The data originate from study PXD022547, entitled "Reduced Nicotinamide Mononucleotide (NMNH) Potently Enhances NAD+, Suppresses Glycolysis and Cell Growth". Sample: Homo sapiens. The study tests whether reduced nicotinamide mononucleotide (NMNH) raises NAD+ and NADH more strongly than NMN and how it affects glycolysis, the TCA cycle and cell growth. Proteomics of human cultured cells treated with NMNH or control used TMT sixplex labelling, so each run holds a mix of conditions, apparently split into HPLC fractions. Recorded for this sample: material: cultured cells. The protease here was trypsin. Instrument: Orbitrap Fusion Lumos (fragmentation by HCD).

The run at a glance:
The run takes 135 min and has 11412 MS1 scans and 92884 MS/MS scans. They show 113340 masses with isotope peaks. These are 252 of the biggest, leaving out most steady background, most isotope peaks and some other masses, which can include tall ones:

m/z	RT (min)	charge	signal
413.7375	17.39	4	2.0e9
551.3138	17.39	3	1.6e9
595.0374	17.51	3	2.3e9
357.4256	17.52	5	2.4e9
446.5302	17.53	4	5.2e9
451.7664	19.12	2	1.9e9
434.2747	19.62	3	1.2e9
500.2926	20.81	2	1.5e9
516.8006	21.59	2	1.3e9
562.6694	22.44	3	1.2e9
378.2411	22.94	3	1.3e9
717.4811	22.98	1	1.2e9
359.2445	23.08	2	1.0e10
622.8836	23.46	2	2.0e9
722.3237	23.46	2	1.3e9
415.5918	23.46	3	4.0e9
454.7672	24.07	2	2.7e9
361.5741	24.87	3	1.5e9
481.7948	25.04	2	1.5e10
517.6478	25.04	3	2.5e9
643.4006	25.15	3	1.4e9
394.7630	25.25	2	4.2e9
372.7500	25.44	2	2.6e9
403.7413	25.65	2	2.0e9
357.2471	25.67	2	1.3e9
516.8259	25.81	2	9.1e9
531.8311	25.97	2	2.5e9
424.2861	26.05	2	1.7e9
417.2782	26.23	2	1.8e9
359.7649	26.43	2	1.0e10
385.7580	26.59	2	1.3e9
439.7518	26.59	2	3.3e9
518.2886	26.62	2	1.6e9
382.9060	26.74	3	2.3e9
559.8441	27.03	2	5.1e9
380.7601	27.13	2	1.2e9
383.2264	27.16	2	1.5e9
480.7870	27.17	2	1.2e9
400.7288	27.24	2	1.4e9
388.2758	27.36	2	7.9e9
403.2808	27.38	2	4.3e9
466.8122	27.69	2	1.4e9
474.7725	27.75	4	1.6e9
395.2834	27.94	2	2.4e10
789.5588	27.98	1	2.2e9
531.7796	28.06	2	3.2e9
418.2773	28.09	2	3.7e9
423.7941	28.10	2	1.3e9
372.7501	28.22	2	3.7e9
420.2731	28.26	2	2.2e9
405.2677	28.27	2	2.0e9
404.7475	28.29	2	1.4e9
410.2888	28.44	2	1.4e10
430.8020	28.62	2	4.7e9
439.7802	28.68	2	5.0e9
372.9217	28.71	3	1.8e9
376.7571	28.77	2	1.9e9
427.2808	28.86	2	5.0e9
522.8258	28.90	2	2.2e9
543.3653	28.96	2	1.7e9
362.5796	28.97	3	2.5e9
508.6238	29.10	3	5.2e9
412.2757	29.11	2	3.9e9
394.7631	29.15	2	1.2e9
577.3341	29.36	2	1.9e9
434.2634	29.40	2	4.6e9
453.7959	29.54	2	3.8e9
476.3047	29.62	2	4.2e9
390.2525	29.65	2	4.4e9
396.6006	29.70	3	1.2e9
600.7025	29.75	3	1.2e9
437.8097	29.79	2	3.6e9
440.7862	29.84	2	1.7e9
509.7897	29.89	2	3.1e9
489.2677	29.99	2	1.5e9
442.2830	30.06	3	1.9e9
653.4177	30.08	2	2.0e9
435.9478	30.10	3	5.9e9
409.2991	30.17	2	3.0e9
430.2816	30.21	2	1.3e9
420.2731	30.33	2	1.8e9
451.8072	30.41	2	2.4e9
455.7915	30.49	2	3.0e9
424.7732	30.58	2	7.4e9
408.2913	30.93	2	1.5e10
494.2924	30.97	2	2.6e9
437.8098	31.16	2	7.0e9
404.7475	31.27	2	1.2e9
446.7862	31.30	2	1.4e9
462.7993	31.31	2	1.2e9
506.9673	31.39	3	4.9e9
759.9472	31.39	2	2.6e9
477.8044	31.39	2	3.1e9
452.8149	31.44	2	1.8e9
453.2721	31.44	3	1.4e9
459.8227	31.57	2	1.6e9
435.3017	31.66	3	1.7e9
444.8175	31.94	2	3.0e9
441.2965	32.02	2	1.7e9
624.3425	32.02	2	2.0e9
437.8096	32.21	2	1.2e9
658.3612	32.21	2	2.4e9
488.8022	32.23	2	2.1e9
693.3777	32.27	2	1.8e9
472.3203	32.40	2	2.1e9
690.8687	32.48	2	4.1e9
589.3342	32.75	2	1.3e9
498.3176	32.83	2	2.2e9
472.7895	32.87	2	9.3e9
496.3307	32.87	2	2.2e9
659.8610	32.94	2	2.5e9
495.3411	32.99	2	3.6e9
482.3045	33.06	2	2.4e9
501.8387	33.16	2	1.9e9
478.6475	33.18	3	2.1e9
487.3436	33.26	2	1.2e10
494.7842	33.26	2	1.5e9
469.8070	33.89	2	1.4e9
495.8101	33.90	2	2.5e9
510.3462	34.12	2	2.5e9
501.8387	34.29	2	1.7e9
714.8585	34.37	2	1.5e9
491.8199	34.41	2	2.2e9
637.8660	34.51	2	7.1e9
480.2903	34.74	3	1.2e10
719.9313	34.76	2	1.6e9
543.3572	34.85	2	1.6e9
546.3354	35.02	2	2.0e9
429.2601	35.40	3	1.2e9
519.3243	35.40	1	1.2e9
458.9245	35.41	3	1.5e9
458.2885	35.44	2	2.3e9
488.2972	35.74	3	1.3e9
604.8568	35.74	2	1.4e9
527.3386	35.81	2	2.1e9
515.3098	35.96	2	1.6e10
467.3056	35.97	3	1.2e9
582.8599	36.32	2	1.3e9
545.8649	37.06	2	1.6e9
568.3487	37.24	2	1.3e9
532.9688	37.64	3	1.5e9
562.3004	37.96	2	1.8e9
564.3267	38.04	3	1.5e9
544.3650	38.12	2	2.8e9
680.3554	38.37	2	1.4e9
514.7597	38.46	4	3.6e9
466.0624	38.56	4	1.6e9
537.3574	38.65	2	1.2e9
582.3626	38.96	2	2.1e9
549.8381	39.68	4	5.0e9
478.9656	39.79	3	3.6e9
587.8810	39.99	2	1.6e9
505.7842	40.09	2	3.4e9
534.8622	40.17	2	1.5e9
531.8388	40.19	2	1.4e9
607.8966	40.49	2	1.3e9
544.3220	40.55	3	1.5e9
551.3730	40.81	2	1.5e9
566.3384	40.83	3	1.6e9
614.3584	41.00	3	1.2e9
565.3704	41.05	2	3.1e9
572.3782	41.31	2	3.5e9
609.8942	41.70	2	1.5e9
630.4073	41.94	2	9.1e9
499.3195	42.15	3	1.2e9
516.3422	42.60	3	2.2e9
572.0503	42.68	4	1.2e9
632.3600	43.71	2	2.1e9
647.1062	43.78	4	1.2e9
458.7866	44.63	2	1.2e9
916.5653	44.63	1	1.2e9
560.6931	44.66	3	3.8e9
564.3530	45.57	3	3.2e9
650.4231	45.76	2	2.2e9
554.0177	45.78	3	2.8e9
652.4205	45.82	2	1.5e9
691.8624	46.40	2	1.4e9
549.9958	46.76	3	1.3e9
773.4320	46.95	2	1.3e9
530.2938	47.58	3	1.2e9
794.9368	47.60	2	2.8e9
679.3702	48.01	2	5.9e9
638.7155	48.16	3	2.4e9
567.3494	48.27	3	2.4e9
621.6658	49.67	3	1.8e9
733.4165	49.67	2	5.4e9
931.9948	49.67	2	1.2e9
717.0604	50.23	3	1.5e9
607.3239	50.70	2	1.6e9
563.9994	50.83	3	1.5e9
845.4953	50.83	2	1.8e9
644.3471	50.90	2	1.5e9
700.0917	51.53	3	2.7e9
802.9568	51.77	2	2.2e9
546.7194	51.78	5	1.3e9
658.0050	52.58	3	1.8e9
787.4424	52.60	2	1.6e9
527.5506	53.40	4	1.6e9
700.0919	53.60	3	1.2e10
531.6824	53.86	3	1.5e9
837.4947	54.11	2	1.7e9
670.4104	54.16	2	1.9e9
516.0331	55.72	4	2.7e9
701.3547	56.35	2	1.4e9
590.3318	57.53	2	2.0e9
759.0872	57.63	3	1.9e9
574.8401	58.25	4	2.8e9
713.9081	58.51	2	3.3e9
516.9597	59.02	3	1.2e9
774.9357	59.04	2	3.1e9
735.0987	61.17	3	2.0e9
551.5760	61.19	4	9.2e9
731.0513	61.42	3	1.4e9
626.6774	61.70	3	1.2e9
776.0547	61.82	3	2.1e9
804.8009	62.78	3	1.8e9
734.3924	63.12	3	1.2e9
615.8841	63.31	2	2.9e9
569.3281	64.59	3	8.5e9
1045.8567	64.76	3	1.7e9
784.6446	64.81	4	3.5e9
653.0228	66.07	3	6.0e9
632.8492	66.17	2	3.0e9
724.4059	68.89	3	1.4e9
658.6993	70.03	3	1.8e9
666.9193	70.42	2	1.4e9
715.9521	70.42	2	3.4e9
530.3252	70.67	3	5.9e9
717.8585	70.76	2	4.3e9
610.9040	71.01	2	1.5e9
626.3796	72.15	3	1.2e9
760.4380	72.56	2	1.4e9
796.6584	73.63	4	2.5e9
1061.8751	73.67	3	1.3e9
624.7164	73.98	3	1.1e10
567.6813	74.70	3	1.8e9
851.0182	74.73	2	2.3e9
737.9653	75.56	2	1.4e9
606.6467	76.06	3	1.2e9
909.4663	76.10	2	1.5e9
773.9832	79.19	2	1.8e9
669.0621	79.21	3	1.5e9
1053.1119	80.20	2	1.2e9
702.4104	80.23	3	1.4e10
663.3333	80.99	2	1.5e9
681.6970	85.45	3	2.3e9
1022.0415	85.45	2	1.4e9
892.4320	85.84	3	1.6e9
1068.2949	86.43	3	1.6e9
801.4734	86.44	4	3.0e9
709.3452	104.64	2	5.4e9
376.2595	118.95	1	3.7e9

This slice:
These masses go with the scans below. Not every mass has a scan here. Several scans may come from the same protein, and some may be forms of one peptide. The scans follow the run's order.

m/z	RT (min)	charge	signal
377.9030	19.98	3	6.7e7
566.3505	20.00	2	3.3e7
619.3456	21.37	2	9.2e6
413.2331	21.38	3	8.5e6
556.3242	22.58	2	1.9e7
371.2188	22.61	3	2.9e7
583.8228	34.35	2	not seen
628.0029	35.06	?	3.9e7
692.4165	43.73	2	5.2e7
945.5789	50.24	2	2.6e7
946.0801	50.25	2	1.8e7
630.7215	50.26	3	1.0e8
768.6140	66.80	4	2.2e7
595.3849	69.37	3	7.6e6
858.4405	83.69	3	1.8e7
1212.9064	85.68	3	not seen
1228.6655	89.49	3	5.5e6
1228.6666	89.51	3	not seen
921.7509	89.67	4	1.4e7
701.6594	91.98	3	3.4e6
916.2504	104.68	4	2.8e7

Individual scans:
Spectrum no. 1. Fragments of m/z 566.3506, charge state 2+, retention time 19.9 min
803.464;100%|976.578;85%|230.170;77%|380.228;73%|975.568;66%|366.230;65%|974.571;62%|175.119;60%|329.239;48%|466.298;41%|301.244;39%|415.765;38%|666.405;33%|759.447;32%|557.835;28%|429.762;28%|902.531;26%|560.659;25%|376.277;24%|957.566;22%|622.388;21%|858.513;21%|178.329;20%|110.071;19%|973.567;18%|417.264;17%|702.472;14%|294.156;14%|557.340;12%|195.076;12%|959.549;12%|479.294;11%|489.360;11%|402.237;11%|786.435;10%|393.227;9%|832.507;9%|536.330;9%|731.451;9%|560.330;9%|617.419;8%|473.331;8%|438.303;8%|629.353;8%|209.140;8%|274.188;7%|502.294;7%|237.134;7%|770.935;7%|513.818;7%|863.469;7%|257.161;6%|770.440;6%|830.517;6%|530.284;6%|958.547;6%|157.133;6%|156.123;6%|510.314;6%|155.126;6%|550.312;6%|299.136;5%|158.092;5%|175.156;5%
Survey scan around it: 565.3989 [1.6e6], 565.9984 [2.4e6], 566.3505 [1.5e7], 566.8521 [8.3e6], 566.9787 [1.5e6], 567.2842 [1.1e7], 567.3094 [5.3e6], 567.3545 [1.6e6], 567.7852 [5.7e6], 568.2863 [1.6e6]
ID: (+229.16)-VHVGHVVR (confidence 0.99)
Source protein: Kanadaptin (SLC4A1AP, Q9BWU0)
Ion assignments:
y1	175.119
y2	274.188
y4	510.314
y6	666.405
y7	803.464
y7²⁺	402.237
b1	329.239
b2	466.298
b4	622.388
b5	759.447
b5²⁺	380.228
b6	858.513
b6²⁺	429.762
b7²⁺	479.294
y1-NH3	158.092
y2-NH3	257.161
y5-NH3	550.312
y7-NH3	786.435
a1	301.244
a2	438.303
a5	731.451
a6	830.517
precursor-H2O²⁺	557.340
precursor-NH3²⁺	557.835
HV-CO internal	209.140
HV internal	237.134
HVG internal	294.156
VGHV internal	393.227
immonium H	110.071
whole tag	230.170

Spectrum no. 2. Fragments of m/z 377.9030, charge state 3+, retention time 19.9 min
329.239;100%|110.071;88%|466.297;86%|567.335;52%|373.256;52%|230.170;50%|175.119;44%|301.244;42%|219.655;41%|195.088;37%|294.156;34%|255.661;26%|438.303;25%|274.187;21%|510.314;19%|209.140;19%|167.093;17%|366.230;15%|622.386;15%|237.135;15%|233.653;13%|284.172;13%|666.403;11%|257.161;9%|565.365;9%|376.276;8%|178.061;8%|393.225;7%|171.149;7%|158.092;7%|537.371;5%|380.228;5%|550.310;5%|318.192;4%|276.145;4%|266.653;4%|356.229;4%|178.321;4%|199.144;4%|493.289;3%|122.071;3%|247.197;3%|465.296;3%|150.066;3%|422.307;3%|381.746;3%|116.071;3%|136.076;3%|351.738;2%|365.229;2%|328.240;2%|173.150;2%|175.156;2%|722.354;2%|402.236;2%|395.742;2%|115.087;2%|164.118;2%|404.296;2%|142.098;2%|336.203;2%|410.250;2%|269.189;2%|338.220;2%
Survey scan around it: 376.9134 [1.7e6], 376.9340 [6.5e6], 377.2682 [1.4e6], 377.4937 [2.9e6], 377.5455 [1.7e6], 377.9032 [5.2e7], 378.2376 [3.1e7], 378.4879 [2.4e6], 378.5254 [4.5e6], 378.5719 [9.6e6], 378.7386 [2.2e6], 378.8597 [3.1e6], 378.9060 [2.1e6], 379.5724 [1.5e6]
The same neutral mass as scan 1, in a different charge state and at about the same time. Shared peaks include that scan's b2, b4, b5²⁺, y1, y2, y4, y6 and y7²⁺.
ID: (+229.16)-VHVGHVVR (confidence 0.99)
Source protein: Kanadaptin (SLC4A1AP, Q9BWU0)
Ion assignments:
y1	175.119
y2	274.187
y3	373.256
y4	510.314
y4²⁺	255.661
y5	567.335
y5²⁺	284.172
y6	666.403
y7²⁺	402.236
b1	329.239
b2	466.297
b2²⁺	233.653
b3	565.365
b4	622.386
b5²⁺	380.228
y1-NH3	158.092
y2-NH3	257.161
y3-NH3	356.229
y4-NH3	493.289
y5-NH3	550.310
a1	301.244
a2	438.303
a3	537.371
GH-CO internal	167.093
VV-CO internal	171.149
GH internal	195.088
VV internal	199.144
HV-CO internal	209.140
HV internal	237.135
HVG internal	294.156
HVV internal	336.203
VGHV internal	393.225
immonium H	110.071
whole tag	230.170

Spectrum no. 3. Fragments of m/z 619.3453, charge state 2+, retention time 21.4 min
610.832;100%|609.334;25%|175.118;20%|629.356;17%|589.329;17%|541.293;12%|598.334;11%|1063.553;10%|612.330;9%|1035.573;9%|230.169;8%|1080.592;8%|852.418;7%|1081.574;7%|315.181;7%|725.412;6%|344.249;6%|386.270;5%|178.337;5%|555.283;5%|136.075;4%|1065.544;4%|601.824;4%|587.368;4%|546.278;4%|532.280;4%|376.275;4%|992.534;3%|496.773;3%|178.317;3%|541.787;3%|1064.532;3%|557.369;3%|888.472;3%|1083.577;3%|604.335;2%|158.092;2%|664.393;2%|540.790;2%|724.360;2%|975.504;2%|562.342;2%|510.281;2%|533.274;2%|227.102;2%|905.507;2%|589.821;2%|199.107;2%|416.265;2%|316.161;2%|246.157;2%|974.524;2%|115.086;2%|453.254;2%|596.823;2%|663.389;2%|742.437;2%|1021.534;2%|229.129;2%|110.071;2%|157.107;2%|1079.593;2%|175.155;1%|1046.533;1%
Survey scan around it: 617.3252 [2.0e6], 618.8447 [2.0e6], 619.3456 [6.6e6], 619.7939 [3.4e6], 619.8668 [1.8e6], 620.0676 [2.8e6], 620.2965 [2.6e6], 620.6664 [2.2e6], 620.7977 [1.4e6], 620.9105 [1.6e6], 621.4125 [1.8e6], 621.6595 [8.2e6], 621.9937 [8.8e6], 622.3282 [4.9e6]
ID: (+229.16)-RQDLYSAR (confidence 0.99)
Source protein: U4/U6.U5 tri-snRNP-associated protein 1 (SART1, O43290)
Ion assignments:
y1	175.118
y2	246.157
y5	609.334
y6	724.360
y7	852.418
b1	386.270
b3	629.356
b4	742.437
b5	905.507
b5²⁺	453.254
b6	992.534
b6²⁺	496.773
y1-H2O	157.107
y1-NH3	158.092
y2-NH3	229.129
y3-NH3	316.161
b3-NH3	612.330
b4-NH3	725.412
b5-NH3	888.472
b6-H2O	974.524
b6-NH3	975.504
b7-NH3	1046.533
precursor-NH3²⁺	610.832
immonium Y	136.075
whole tag	230.169

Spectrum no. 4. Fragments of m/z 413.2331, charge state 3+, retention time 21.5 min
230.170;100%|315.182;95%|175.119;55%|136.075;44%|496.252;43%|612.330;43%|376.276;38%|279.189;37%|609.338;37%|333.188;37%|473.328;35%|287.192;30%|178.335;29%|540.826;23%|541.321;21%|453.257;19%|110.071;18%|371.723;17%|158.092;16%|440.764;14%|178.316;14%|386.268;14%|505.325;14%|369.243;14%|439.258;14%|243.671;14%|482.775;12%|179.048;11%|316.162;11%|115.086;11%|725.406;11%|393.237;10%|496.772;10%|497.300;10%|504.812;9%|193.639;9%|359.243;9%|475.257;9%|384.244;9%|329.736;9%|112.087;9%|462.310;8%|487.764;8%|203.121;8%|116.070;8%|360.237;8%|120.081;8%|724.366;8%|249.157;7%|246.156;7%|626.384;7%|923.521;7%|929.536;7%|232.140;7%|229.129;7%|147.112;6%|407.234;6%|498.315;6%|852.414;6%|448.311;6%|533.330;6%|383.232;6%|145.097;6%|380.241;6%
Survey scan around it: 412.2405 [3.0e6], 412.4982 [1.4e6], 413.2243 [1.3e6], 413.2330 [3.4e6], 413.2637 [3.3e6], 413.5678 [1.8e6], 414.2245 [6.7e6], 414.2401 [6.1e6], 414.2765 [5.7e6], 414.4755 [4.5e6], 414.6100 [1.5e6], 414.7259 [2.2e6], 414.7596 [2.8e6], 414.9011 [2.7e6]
The same neutral mass as scan 3, in a different charge state and at about the same time. Recurring here: that scan's b1, b5²⁺, b6²⁺, y1, y2, y5, y6 and y7.
ID: (+229.16)-RQDLYSAR (confidence 0.99)
Source protein: U4/U6.U5 tri-snRNP-associated protein 1 (SART1, O43290)
Ion assignments:
y1	175.119
y2	246.156
y3	333.188
y4	496.252
y5	609.338
y6	724.366
y7	852.414
b1	386.268
b1²⁺	193.639
b3²⁺	315.182
b4²⁺	371.723
b5²⁺	453.257
b6²⁺	496.772
y1-NH3	158.092
y2-NH3	229.129
y3-NH3	316.162
b2-NH3	497.300
b2-NH3²⁺	249.157
b3-NH3	612.330
b4-NH3	725.406
b6-H2O²⁺	487.764
precursor-H2O³⁺	407.234
immonium R-NH3	112.087
immonium Y	136.075
whole tag	230.170

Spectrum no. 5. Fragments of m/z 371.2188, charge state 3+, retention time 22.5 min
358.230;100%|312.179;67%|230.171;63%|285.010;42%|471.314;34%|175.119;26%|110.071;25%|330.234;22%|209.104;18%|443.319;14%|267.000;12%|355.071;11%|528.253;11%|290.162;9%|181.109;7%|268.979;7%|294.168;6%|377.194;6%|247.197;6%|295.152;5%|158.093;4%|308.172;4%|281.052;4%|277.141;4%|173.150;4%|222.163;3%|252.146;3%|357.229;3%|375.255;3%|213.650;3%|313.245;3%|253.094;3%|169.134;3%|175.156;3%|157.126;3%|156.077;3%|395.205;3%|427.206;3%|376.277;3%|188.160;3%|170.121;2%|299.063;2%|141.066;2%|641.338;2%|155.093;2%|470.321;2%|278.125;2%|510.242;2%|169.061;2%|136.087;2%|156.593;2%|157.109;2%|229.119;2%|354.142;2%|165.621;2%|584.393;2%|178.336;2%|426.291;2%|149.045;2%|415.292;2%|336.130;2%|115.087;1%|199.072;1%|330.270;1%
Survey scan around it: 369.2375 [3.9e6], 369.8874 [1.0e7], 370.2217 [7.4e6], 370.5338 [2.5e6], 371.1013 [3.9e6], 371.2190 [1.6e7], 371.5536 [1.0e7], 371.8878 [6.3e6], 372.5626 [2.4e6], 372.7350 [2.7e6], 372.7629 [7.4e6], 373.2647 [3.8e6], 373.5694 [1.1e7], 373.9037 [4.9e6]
ID: (+229.16)-QIITDHR (confidence 0.99)
Source protein: Translation initiation factor eIF2B subunit beta (EIF2B2, P49770)
Ion assignments:
y1	175.119
y2	312.179
y2²⁺	156.593
y3	427.206
y4	528.253
y5	641.338
y6³⁺	252.146
b1	358.230
b2	471.314
b3	584.393
y1-H2O	157.109
y1-NH3	158.093
y2-H2O	294.168
y2-NH3	295.152
y4-H2O	510.242
a1	330.234
a2	443.319
DH internal	253.094
TDH-H2O internal	336.130
TDH internal	354.142
immonium H	110.071
whole tag	230.171

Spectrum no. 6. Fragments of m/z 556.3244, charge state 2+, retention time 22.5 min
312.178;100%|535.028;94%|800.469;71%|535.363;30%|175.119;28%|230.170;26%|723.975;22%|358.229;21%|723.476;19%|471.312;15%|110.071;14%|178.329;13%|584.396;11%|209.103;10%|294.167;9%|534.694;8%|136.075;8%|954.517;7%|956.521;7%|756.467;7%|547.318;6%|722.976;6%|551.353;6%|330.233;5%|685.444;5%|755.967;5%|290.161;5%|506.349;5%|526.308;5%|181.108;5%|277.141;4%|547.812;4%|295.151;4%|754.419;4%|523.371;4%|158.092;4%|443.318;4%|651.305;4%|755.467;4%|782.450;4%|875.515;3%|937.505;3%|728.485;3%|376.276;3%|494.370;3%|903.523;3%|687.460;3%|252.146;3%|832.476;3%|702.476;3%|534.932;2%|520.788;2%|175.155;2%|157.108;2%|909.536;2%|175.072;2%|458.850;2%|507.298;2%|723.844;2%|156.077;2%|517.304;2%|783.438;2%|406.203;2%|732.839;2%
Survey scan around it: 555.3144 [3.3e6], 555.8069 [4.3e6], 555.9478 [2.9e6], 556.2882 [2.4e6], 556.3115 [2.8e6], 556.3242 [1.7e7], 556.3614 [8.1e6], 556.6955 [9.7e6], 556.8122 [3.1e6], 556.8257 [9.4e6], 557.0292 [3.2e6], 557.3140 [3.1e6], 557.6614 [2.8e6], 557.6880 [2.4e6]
Same neutral mass as scan 5, at another charge and at about the same time. The peaks in common include scan 5's b1, b2, b3, y1 and y2.
ID: (+229.16)-QIITDHR (confidence 0.99)
Source protein: Translation initiation factor eIF2B subunit beta (EIF2B2, P49770)
Ion assignments:
y1	175.119
y2	312.178
y6	754.419
b1	358.229
b2	471.312
b3	584.396
b4	685.444
b5	800.469
y1-H2O	157.108
y1-NH3	158.092
y2-H2O	294.167
y2-NH3	295.151
b5-NH3	783.438
a1	330.233
a2	443.318
precursor-H2O²⁺	547.318
precursor-NH3²⁺	547.812
immonium H	110.071
whole tag	230.170

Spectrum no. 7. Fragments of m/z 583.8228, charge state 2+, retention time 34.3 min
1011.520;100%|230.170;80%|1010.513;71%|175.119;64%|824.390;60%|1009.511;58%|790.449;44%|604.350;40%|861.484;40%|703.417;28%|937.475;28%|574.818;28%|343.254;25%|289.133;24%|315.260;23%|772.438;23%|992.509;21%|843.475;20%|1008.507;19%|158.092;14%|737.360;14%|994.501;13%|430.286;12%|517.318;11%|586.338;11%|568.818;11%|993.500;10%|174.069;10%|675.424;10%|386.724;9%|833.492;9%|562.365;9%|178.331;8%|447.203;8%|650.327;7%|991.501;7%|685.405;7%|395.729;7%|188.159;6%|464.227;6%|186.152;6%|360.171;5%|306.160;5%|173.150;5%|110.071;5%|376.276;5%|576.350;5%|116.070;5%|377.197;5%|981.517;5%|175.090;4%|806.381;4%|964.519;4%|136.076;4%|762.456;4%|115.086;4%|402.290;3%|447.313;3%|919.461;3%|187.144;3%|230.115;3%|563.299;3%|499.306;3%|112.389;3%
ID: (+229.16)-LSSSVSAMR (confidence 0.99)
Source protein: CLIP-associating protein 2 (CLASP2, O75122)
Ion assignments:
y1	175.119
y2	306.160
y3	377.197
y4	464.227
y5	563.299
y6	650.327
y7	737.360
y8	824.390
b1	343.254
b2	430.286
b3	517.318
b4	604.350
b5	703.417
b6	790.449
b7	861.484
y1-NH3	158.092
y2-NH3	289.133
y3-NH3	360.171
y4-NH3	447.203
y8-H2O	806.381
b3-H2O	499.306
b4-H2O	586.338
b5-H2O	685.405
b6-H2O	772.438
b7-H2O	843.475
a1	315.260
a2	402.290
a5	675.424
a6	762.456
a7	833.492
precursor-H2O²⁺	574.818
whole tag	230.170

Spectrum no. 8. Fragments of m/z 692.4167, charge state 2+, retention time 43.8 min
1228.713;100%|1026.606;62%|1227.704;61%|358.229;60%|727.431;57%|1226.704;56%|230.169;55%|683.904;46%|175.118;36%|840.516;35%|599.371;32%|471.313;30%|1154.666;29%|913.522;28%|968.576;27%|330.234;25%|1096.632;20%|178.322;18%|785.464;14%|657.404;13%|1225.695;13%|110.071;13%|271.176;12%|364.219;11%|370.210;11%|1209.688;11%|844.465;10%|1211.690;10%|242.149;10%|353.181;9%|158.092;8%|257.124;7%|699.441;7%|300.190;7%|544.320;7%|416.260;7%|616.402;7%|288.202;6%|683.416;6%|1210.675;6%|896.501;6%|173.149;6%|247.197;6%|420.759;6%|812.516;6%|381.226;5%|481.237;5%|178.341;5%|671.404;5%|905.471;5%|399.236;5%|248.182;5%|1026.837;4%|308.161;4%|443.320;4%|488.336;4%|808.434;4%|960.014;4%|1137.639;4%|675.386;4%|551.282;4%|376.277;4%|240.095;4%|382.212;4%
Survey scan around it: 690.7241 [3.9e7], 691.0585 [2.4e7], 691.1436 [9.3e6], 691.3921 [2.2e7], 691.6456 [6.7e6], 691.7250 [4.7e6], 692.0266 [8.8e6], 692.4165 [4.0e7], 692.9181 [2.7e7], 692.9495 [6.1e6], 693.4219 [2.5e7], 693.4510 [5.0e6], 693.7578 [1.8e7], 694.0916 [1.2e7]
ID: (+229.16)-QLQQLQQLR (confidence 0.99)
Source protein: U4/U6.U5 tri-snRNP-associated protein 1 (SART1, O43290)
Ion assignments:
y1	175.118
y2	288.202
y3	416.260
y4	544.320
y5	657.404
y6	785.464
y7	913.522
y8	1026.606
b1	358.229
b2	471.313
b3	599.371
b4	727.431
b5	840.516
b6	968.576
b7	1096.632
y1-NH3	158.092
y2-NH3	271.176
y3-NH3	399.236
y7-NH3	896.501
a1	330.234
a2	443.320
a4	699.441
a5	812.516
precursor-H2O²⁺	683.416
precursor-NH3²⁺	683.904
LQ internal	242.149
QQ internal	257.124
LQQ internal	370.210
whole tag	230.169

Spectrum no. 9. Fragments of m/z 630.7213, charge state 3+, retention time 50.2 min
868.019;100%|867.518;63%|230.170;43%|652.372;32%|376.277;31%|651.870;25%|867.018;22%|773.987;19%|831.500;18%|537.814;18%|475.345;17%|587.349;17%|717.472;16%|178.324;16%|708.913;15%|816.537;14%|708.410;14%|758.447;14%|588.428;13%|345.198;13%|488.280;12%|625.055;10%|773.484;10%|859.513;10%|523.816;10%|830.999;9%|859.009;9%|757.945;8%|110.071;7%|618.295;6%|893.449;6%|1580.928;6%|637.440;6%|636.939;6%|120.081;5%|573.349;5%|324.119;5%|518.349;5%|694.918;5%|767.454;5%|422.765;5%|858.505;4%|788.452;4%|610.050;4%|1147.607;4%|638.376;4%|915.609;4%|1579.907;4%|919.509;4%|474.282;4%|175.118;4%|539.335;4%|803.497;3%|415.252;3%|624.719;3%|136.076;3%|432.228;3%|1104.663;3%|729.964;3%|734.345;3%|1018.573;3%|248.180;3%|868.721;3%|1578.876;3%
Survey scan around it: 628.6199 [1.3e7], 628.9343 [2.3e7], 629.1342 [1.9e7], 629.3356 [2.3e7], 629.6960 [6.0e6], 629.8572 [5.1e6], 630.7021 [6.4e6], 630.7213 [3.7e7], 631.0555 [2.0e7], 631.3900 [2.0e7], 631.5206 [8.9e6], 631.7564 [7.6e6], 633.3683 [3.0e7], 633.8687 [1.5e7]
ID: (+229.16)-DSGEK(+229.16)VVEIVK(+229.16) (confidence 0.99)
Source protein: U4/U6.U5 tri-snRNP-associated protein 1 (SART1, O43290)
Ion assignments:
y1	376.277
y2	475.345
y3	588.428
y4	717.472
y5	816.537
y6	915.609
y7²⁺	636.939
y9²⁺	729.964
y10²⁺	773.484
b1	345.198
b2	432.228
b4	618.295
b5²⁺	488.280
b6²⁺	537.814
b7²⁺	587.349
b8²⁺	651.870
b9²⁺	708.410
b10²⁺	757.945
precursor-H2O³⁺	624.719
whole tag	230.170
y7²⁺ M+1	637.440
b8²⁺ M+1	652.372
b9²⁺ M+1	708.913
b10²⁺ M+1	758.447
y10²⁺ M+1	773.987

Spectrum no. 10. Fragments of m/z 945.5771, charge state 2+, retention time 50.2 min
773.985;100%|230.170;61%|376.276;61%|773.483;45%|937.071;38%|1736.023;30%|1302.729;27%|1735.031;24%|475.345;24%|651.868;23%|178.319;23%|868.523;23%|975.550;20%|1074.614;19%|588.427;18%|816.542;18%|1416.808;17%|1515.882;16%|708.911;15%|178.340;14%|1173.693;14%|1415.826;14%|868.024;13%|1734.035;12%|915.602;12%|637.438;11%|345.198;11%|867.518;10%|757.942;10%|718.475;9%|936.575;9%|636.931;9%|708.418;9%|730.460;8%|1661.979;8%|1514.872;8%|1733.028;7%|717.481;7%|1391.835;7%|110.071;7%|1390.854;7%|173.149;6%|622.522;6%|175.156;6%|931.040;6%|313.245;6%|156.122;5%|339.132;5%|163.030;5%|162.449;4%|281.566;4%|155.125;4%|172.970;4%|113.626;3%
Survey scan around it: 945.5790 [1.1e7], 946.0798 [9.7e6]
Same neutral mass as scan 9, in a different charge state and at about the same time. The peaks in common include scan 9's y1, y2, y3, y4, y5, y6, y7²⁺ and y10²⁺.
ID: (+229.16)-DSGEK(+229.16)VVEIVK(+229.16) (confidence 0.99)
Source protein: U4/U6.U5 tri-snRNP-associated protein 1 (SART1, O43290)
Ion assignments:
y1	376.276
y2	475.345
y3	588.427
y4	717.481
y5	816.542
y6	915.602
y7²⁺	636.931
y10²⁺	773.483
b1	345.198
b5	975.550
b6	1074.614
b7	1173.693
b8	1302.729
b8²⁺	651.868
b9	1415.826
b9²⁺	708.418
b10	1514.872
b10²⁺	757.942
precursor-H2O²⁺	936.575
precursor-NH3²⁺	937.071
whole tag	230.170
y7²⁺ M+1	637.438

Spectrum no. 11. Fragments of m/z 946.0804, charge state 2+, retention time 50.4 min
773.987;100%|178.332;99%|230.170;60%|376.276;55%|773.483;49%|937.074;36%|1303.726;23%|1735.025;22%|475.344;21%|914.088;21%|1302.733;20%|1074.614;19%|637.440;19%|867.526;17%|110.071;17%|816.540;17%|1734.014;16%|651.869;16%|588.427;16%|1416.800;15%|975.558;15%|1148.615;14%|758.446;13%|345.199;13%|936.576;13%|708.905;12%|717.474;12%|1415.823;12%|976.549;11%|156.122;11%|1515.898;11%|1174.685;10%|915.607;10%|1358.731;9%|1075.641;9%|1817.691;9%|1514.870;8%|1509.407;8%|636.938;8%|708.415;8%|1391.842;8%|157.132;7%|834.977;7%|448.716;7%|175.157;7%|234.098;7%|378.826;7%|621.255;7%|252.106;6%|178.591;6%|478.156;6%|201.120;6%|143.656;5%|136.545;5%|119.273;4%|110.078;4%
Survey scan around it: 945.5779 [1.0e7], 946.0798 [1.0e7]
ID: (+229.16)-DSGEK(+229.16)VVEIVK(+229.16) picked at isotope +1 (confidence 0.99)
Source protein: U4/U6.U5 tri-snRNP-associated protein 1 (SART1, O43290)
Ion assignments:
y1	376.276
y2	475.344
y3	588.427
y4	717.474
y5	816.540
y6	915.607
y7²⁺	636.938
y10²⁺	773.483
b1	345.199
b5	975.558
b6	1074.614
b8	1302.733
b8²⁺	651.869
b9	1415.823
b9²⁺	708.415
b10	1514.870
precursor-H2O²⁺	936.576
precursor-NH3²⁺	937.074
whole tag	230.170
y7²⁺ M+1	637.440
y10²⁺ M+1	773.987
b8 M+1	1303.726

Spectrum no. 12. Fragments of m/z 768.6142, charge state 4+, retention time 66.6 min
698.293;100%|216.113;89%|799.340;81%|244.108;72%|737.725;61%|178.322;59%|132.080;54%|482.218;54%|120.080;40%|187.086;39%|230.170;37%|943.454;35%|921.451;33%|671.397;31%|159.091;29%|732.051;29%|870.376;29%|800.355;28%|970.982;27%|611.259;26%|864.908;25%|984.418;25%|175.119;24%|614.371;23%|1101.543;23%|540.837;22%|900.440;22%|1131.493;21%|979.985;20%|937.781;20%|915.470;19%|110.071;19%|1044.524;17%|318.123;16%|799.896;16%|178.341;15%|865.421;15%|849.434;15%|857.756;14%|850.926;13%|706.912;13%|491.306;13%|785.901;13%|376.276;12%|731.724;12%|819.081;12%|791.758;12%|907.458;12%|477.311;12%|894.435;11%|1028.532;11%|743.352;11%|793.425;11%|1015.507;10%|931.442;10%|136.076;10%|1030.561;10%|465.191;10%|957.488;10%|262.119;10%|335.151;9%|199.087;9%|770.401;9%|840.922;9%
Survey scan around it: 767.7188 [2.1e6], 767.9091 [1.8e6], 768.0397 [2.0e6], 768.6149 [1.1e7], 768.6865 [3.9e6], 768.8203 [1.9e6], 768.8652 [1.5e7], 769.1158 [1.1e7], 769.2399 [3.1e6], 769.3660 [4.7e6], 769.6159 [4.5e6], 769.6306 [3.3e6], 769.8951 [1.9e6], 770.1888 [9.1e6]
ID: GWEEDEDPERK(+229.16)GAIVFNATSEFC(+57.02)R (confidence 0.99)
Source protein: U4/U6.U5 tri-snRNP-associated protein 1 (SART1, O43290)
Ion assignments:
y1	175.119
y2	335.151
y3	482.218
y4	611.259
y5	698.293
y6	799.340
y7	870.376
y8	984.418
y9	1131.493
y17³⁺	737.725
y19³⁺	819.081
y21³⁺	900.440
y22³⁺	943.454
b2	244.108
b13²⁺	864.908
b14²⁺	921.451
b15²⁺	970.982
b16²⁺	1044.524
b17²⁺	1101.543
y2-NH3	318.123
y3-NH3	465.191
a2	216.113
FN internal	262.119
immonium F	120.080
immonium W	159.091
whole tag	230.170

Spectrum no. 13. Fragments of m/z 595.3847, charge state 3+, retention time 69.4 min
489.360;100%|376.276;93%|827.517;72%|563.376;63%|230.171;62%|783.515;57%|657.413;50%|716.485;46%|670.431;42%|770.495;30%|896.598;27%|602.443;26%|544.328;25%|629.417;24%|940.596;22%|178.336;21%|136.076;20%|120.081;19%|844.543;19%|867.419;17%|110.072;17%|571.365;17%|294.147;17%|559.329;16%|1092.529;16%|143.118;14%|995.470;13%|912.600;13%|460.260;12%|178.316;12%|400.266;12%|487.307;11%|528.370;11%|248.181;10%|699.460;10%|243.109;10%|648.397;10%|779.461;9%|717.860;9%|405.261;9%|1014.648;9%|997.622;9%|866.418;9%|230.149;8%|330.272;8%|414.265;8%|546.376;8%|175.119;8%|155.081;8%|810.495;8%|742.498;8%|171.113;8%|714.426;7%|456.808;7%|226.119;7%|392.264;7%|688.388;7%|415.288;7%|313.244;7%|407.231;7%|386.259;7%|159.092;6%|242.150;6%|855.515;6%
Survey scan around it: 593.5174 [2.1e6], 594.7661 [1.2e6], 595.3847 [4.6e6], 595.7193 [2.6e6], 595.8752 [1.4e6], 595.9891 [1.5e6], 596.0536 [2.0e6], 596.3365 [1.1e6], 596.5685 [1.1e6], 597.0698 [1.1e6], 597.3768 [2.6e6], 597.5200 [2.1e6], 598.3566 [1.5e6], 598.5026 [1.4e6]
ID: K(+229.16)EGLLGLQNLLK(+229.16) (confidence 0.90); else (+229.16)-KEGLLGLQNLLK(+229.16) (confidence 0.10)
Source protein: CLIP-associating protein 2 (CLASP2, O75122) (or a close relative)
Ion assignments for the first candidate:
y1	376.276
y2	489.360
y3	602.443
y4	716.485
y5	844.543
y7	1014.648
b2	487.307
b3	544.328
b4	657.413
b5	770.495
b6	827.517
b6²⁺	414.265
b7	940.596
b10²⁺	648.397
y4-NH3	699.460
y7-NH3	997.622
b6-NH3	810.495
b6-H2O²⁺	405.261
a1	330.272
a4	629.417
a5	742.498
a7	912.600
GL-CO internal	143.118
GL internal	171.113
LQ internal	242.150
QN internal	243.109
whole tag	230.171

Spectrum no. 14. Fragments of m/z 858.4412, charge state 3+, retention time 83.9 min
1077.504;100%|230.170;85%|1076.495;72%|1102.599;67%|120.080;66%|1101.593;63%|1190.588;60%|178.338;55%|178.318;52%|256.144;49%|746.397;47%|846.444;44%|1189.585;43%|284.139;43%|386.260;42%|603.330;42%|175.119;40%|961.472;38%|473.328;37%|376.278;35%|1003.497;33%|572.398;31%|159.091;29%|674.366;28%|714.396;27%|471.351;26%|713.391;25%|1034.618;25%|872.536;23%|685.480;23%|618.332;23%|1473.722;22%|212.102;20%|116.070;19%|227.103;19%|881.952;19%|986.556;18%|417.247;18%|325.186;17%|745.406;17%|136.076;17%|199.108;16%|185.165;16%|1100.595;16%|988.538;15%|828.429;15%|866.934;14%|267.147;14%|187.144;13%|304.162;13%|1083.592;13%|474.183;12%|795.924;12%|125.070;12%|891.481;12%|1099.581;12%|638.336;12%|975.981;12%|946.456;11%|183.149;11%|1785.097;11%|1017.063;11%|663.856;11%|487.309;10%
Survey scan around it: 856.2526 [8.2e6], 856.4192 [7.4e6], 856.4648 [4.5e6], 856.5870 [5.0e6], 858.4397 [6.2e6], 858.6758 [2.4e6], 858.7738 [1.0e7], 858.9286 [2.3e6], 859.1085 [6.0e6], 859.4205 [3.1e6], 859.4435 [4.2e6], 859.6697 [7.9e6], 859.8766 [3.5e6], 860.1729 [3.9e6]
ID: IK(+229.16)TLGEDDPWLDDTAAWIER (confidence 0.99)
Source protein: U4/U6.U5 tri-snRNP-associated protein 1 (SART1, O43290)
Ion assignments:
y1	175.119
y2	304.162
y3	417.247
y4	603.330
y5	674.366
y6	745.406
y7	846.444
y8	961.472
y9	1076.495
y10	1189.585
b2	471.351
b3	572.398
b4	685.480
b7	986.556
b8	1101.593
y7-H2O	828.429
b8-H2O	1083.592
immonium W	159.091
whole tag	230.170
b8 M+1	1102.599
y10 M+1	1190.588

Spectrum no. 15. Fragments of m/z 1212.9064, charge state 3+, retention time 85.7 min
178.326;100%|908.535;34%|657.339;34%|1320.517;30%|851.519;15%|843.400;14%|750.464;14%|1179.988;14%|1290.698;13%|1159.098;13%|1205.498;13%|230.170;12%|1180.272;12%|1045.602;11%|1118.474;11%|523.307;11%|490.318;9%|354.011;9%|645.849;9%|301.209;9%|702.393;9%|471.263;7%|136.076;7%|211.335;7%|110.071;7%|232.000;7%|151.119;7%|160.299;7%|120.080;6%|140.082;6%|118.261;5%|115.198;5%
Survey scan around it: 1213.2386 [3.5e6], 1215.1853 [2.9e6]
ID: (+229.16)-ASGPDGEC(+57.02)DSN(+0.98)GPGFYLYDLGSTHGTFLNK(+229.16) picked at isotope +1 (confidence 0.90)
Source protein: Kanadaptin (SLC4A1AP, Q9BWU0)
Ion assignments:
y2	490.318
y4	750.464
y5	851.519
y6	908.535
y7	1045.602
y7²⁺	523.307
y10	1290.698
y10²⁺	645.849
y11²⁺	702.393
b1	301.209
b5	657.339
b7	843.400
b9	1118.474
b10	1205.498
b11	1320.517
immonium H	110.071
immonium F	120.080
immonium Y	136.076
whole tag	230.170

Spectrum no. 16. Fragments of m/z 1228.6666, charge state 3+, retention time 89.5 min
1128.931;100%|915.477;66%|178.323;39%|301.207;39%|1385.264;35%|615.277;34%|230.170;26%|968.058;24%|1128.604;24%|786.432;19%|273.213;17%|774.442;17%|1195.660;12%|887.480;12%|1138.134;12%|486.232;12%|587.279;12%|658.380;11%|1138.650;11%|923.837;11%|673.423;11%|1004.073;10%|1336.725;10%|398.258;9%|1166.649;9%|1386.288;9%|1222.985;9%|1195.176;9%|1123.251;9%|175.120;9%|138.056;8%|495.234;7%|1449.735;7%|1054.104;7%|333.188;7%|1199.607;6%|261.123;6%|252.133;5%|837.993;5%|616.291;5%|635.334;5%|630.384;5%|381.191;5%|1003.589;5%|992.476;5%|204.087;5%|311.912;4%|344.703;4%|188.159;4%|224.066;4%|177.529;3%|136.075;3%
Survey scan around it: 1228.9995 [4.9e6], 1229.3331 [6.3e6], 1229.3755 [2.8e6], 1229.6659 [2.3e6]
ID: (+229.16)-APPYQEPPWGGPATAPYSLETLK(+229.16)GGTILGTR (confidence 0.99)
Source protein: Kanadaptin (SLC4A1AP, Q9BWU0)
Ion assignments:
y1	175.120
y3	333.188
y8	774.442
y11²⁺	673.423
y14²⁺	837.993
y16²⁺	968.058
y17²⁺	1003.589
y18²⁺	1054.104
y20²⁺	1138.134
y21²⁺	1166.649
y22²⁺	1195.176
y24²⁺	1336.725
y25²⁺	1385.264
y30³⁺	1128.604
b1	301.207
b2	398.258
b4	658.380
b5	786.432
b6	915.477
a1	273.213
a4	630.384
a6	887.480
precursor-NH3³⁺	1222.985
PY internal	261.123
PPW internal	381.191
PPYQ internal	486.232
PPWGG internal	495.234
PPYQE internal	615.277
immonium Y	136.075
whole tag	230.170

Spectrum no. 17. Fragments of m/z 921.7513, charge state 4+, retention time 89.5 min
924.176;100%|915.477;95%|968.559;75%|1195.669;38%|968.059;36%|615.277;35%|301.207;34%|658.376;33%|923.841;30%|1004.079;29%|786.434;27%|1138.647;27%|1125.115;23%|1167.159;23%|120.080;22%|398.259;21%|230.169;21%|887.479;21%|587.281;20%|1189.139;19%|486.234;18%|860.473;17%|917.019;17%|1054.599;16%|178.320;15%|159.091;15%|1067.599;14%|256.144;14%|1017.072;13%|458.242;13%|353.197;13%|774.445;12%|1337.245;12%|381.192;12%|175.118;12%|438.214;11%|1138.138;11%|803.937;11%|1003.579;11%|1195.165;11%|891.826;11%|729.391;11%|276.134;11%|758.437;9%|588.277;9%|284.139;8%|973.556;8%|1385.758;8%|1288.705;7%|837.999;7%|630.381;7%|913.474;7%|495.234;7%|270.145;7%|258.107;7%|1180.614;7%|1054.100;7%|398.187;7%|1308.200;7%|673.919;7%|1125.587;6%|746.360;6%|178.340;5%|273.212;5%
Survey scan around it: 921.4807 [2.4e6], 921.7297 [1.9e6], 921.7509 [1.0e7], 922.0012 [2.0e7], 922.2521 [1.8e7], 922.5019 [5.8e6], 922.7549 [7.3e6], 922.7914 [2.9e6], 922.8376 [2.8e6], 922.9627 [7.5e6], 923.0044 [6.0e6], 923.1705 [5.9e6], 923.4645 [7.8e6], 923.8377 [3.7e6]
The same neutral mass as scan 16, at another charge and at about the same time. The peaks in common include that scan's y1, y8, y14²⁺, y16²⁺, y17²⁺, y18²⁺, y20²⁺ and y22²⁺.
ID: (+229.16)-APPYQEPPWGGPATAPYSLETLK(+229.16)GGTILGTR (confidence 0.90)
Source protein: Kanadaptin (SLC4A1AP, Q9BWU0)
Ion assignments:
y1	175.118
y8	774.445
y14²⁺	837.999
y16²⁺	968.059
y17²⁺	1003.579
y18²⁺	1054.100
y20²⁺	1138.138
y22²⁺	1195.165
y25³⁺	923.841
b1	301.207
b2	398.259
b4	658.376
b5	786.434
b6	915.477
a1	273.212
a4	630.381
a5	758.437
a6	887.479
PAT internal	270.145
PPW internal	381.192
PPWG internal	438.214
PPYQ internal	486.234
PPWGG internal	495.234
PPYQE internal	615.277
immonium W	159.091
whole tag	230.169
y16²⁺ M+1	968.559
y18²⁺ M+1	1054.599
y20²⁺ M+1	1138.647

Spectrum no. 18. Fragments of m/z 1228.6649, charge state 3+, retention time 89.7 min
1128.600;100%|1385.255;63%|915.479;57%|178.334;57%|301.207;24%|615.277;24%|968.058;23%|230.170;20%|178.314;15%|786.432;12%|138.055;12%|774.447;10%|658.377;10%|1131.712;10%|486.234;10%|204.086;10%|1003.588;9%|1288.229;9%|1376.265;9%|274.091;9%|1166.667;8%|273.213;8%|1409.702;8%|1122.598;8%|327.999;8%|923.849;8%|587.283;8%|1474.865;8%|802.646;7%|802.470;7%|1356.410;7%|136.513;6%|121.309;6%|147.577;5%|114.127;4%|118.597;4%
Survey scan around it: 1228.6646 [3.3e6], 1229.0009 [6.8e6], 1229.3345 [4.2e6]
The same neutral mass as scan 17, at another charge and at about the same time. The peaks in common include that scan's b1, b4, b5, b6, y8, y16²⁺ and y17²⁺.
ID: (+229.16)-APPYQEPPWGGPATAPYSLETLK(+229.16)GGTILGTR (confidence 0.90)
Source protein: Kanadaptin (SLC4A1AP, Q9BWU0)
Ion assignments:
y8	774.447
y9	1131.712
y12	1474.865
y16²⁺	968.058
y17²⁺	1003.588
y21²⁺	1166.667
y23²⁺	1288.229
y25²⁺	1385.255
y30³⁺	1128.600
b1	301.207
b4	658.377
b5	786.432
b6	915.479
b11	1409.702
y25-H2O²⁺	1376.265
a1	273.213
PPYQ internal	486.234
PPYQE internal	615.277
whole tag	230.170

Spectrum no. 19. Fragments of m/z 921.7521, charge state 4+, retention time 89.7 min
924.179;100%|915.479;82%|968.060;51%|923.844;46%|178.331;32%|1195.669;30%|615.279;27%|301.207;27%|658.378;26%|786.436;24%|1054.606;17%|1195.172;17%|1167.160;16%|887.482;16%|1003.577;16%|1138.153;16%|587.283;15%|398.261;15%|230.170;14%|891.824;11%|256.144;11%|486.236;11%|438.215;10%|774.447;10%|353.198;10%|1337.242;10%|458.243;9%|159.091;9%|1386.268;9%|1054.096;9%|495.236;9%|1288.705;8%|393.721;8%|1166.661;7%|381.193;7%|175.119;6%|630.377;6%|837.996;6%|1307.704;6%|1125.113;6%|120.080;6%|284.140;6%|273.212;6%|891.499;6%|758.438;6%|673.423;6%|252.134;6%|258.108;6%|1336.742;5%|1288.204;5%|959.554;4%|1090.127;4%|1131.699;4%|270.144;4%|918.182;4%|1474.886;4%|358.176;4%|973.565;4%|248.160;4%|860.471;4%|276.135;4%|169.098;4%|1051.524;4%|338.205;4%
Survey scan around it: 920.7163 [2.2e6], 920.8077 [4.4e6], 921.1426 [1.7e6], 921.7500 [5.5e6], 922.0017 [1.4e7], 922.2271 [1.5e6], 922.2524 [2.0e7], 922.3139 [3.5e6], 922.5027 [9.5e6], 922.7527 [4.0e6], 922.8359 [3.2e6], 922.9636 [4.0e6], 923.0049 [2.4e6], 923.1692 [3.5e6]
Same neutral mass as scan 16, in a different charge state and at about the same time. Shared peaks include scan 16's y14²⁺, y16²⁺, y17²⁺, y18²⁺, y20²⁺, y21²⁺, y22²⁺ and y24²⁺.
ID: (+229.16)-APPYQEPPWGGPATAPYSLETLK(+229.16)GGTILGTR (confidence 0.99)
Source protein: Kanadaptin (SLC4A1AP, Q9BWU0)
Ion assignments:
y1	175.119
y8	774.447
y9	1131.699
y11²⁺	673.423
y12	1474.886
y14²⁺	837.996
y16²⁺	968.060
y17²⁺	1003.577
y18²⁺	1054.096
y20²⁺	1138.153
y21²⁺	1166.661
y22²⁺	1195.172
y23²⁺	1288.204
y24²⁺	1336.742
y24³⁺	891.499
y25³⁺	923.844
b1	301.207
b2	398.261
b4	658.378
b5	786.436
b6	915.479
y16-NH3²⁺	959.554
a1	273.212
a5	758.438
a6	887.482
PA internal	169.098
PAT-H2O internal	252.134
PW-CO internal	256.144
QE internal	258.108
PAT internal	270.144
PW internal	284.140
PPY internal	358.176
PPW internal	381.193
PPWG internal	438.215
PPYQ internal	486.236
PPWGG internal	495.236
PPYQE internal	615.279
immonium W	159.091
whole tag	230.170
y25³⁺ M+1	924.179
y18²⁺ M+1	1054.606
y21²⁺ M+1	1167.160
y22²⁺ M+1	1195.669
y23²⁺ M+1	1288.705
y24²⁺ M+1	1337.242

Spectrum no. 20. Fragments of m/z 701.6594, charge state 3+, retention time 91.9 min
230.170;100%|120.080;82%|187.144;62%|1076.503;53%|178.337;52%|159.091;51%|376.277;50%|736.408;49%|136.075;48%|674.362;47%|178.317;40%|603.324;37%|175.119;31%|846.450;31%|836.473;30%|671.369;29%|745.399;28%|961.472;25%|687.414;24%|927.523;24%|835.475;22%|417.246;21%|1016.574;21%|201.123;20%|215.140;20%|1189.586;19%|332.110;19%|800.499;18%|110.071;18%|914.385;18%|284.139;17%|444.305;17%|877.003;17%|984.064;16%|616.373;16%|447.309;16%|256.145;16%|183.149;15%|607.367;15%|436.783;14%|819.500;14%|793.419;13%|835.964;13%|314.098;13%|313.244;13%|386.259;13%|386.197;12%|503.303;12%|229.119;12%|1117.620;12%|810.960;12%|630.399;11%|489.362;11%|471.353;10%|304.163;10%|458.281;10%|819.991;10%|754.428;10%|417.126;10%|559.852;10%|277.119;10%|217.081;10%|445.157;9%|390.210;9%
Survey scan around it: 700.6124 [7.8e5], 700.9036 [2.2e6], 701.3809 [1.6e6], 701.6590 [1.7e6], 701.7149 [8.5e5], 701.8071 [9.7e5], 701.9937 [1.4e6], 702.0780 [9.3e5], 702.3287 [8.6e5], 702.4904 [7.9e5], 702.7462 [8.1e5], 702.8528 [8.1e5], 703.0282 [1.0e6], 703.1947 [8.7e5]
Against scan 14, this peptide measures about 470.35 Da lighter. The peaks in common include scan 14's y3, y4, y5, y6, y7, y8, y9 and y10. Moved by the same mass: that scan's b4 to 215.140 (b2 here).
ID: TLGEDDPWLDDTAAWIER (confidence 0.99)
Source protein: U4/U6.U5 tri-snRNP-associated protein 1 (SART1, O43290)
Ion assignments:
y1	175.119
y2	304.163
y3	417.246
y4	603.324
y5	674.362
y6	745.399
y7	846.450
y8	961.472
y9	1076.503
y10	1189.586
b2	215.140
b8	914.385
a2	187.144
DDT-H2O internal	314.098
DDT internal	332.110
GEDD internal	417.126
immonium W	159.091

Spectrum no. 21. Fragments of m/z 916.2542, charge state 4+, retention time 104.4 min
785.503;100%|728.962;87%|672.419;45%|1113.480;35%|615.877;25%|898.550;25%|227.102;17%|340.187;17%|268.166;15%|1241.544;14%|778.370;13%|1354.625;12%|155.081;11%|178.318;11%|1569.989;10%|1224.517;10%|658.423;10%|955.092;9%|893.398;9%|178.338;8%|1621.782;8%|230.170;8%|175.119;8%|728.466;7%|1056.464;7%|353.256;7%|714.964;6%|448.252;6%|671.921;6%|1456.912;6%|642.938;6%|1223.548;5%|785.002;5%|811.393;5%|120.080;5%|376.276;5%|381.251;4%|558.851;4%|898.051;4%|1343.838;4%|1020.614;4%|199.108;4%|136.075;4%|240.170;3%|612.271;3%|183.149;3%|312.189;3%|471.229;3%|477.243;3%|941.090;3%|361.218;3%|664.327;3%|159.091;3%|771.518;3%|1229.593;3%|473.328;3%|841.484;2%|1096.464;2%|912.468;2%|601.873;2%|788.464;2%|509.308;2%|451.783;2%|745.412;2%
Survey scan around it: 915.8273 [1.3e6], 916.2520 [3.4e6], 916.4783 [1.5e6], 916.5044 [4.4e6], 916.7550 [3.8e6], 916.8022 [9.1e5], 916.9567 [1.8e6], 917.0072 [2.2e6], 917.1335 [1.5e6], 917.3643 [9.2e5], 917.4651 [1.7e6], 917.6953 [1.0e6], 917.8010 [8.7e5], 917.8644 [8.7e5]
ID: (+229.16)-VSK(+229.16)ETLNLLLPEIMPGLIQGYDNSESSVR picked at isotope +1 (confidence 0.99)
Source protein: CLIP-associating protein 2 (CLASP2, O75122)
Ion assignments:
y1	175.119
y3	361.218
y4	448.252
y6	664.327
y7	778.370
y8	893.398
y9	1056.464
y10	1113.480
y11	1241.544
y12	1354.625
y15	1621.782
y15²⁺	811.393
b6²⁺	558.851
b7²⁺	615.877
b8	1343.838
b8²⁺	672.419
b9	1456.912
b9²⁺	728.962
b10	1569.989
b10²⁺	785.503
b12²⁺	898.550
b13²⁺	955.092
b14²⁺	1020.614
y10-NH3	1096.464
y11-NH3	1224.517
y11-H2O²⁺	612.271
PG internal	155.081
PE-CO internal	199.108
PE internal	227.102
PGL internal	268.166
LPE internal	340.187
PGLI internal	381.251
PEIM internal	471.229
PGLIQ internal	509.308
immonium Y	136.075
whole tag	230.170

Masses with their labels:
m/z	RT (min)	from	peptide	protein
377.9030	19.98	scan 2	(+229.16)-VHVGHVVR	SLC4A1AP
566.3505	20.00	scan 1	(+229.16)-VHVGHVVR	SLC4A1AP
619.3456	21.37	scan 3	(+229.16)-RQDLYSAR	SART1
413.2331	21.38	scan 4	(+229.16)-RQDLYSAR	SART1
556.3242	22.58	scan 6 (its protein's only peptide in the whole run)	(+229.16)-QIITDHR	EIF2B2 (rests on one peptide)
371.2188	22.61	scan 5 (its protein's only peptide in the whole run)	(+229.16)-QIITDHR	EIF2B2 (rests on one peptide)
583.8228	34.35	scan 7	(+229.16)-LSSSVSAMR	CLASP2
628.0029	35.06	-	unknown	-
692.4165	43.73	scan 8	(+229.16)-QLQQLQQLR	SART1
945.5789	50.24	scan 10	(+229.16)-DSGEK(+229.16)VVEIVK(+229.16)	SART1
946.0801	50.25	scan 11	(+229.16)-DSGEK(+229.16)VVEIVK(+229.16) picked at isotope +1	SART1
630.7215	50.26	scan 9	(+229.16)-DSGEK(+229.16)VVEIVK(+229.16)	SART1
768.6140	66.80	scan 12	GWEEDEDPERK(+229.16)GAIVFNATSEFC(+57.02)R	SART1
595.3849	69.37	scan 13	K(+229.16)EGLLGLQNLLK(+229.16) (site uncertain)	CLASP2 (or a close relative)
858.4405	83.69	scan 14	IK(+229.16)TLGEDDPWLDDTAAWIER	SART1
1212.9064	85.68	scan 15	(+229.16)-ASGPDGEC(+57.02)DSN(+0.98)GPGFYLYDLGSTHGTFLNK(+229.16) picked at isotope +1	SLC4A1AP
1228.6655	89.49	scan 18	(+229.16)-APPYQEPPWGGPATAPYSLETLK(+229.16)GGTILGTR	SLC4A1AP
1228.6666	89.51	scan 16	(+229.16)-APPYQEPPWGGPATAPYSLETLK(+229.16)GGTILGTR	SLC4A1AP
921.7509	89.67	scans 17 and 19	(+229.16)-APPYQEPPWGGPATAPYSLETLK(+229.16)GGTILGTR	SLC4A1AP
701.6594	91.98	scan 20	TLGEDDPWLDDTAAWIER	SART1
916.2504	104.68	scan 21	(+229.16)-VSK(+229.16)ETLNLLLPEIMPGLIQGYDNSESSVR picked at isotope +1	CLASP2

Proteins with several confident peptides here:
- Scans 1, 2, 15, 16, 17, 18 and 19: 3 peptides of Kanadaptin (SLC4A1AP, Q9BWU0). These scans cover residues 97-127, 163-192 and 203-210 of its 742 residues.
- Scans 3, 4, 8, 9, 10, 11, 12, 14 and 20: 6 peptides of U4/U6.U5 tri-snRNP-associated protein 1 (SART1, O43290). These scans cover residues 187-206, 245-252, 511-530 and 538-561 of its 800 residues.
- Scans 7, 13 and 21: 3 peptides of CLIP-associating protein 2 (CLASP2, O75122). These scans cover residues 582-590, 671-682 and 1209-1237 of its 1294 residues. 1 of the peptides could also come from a close relative.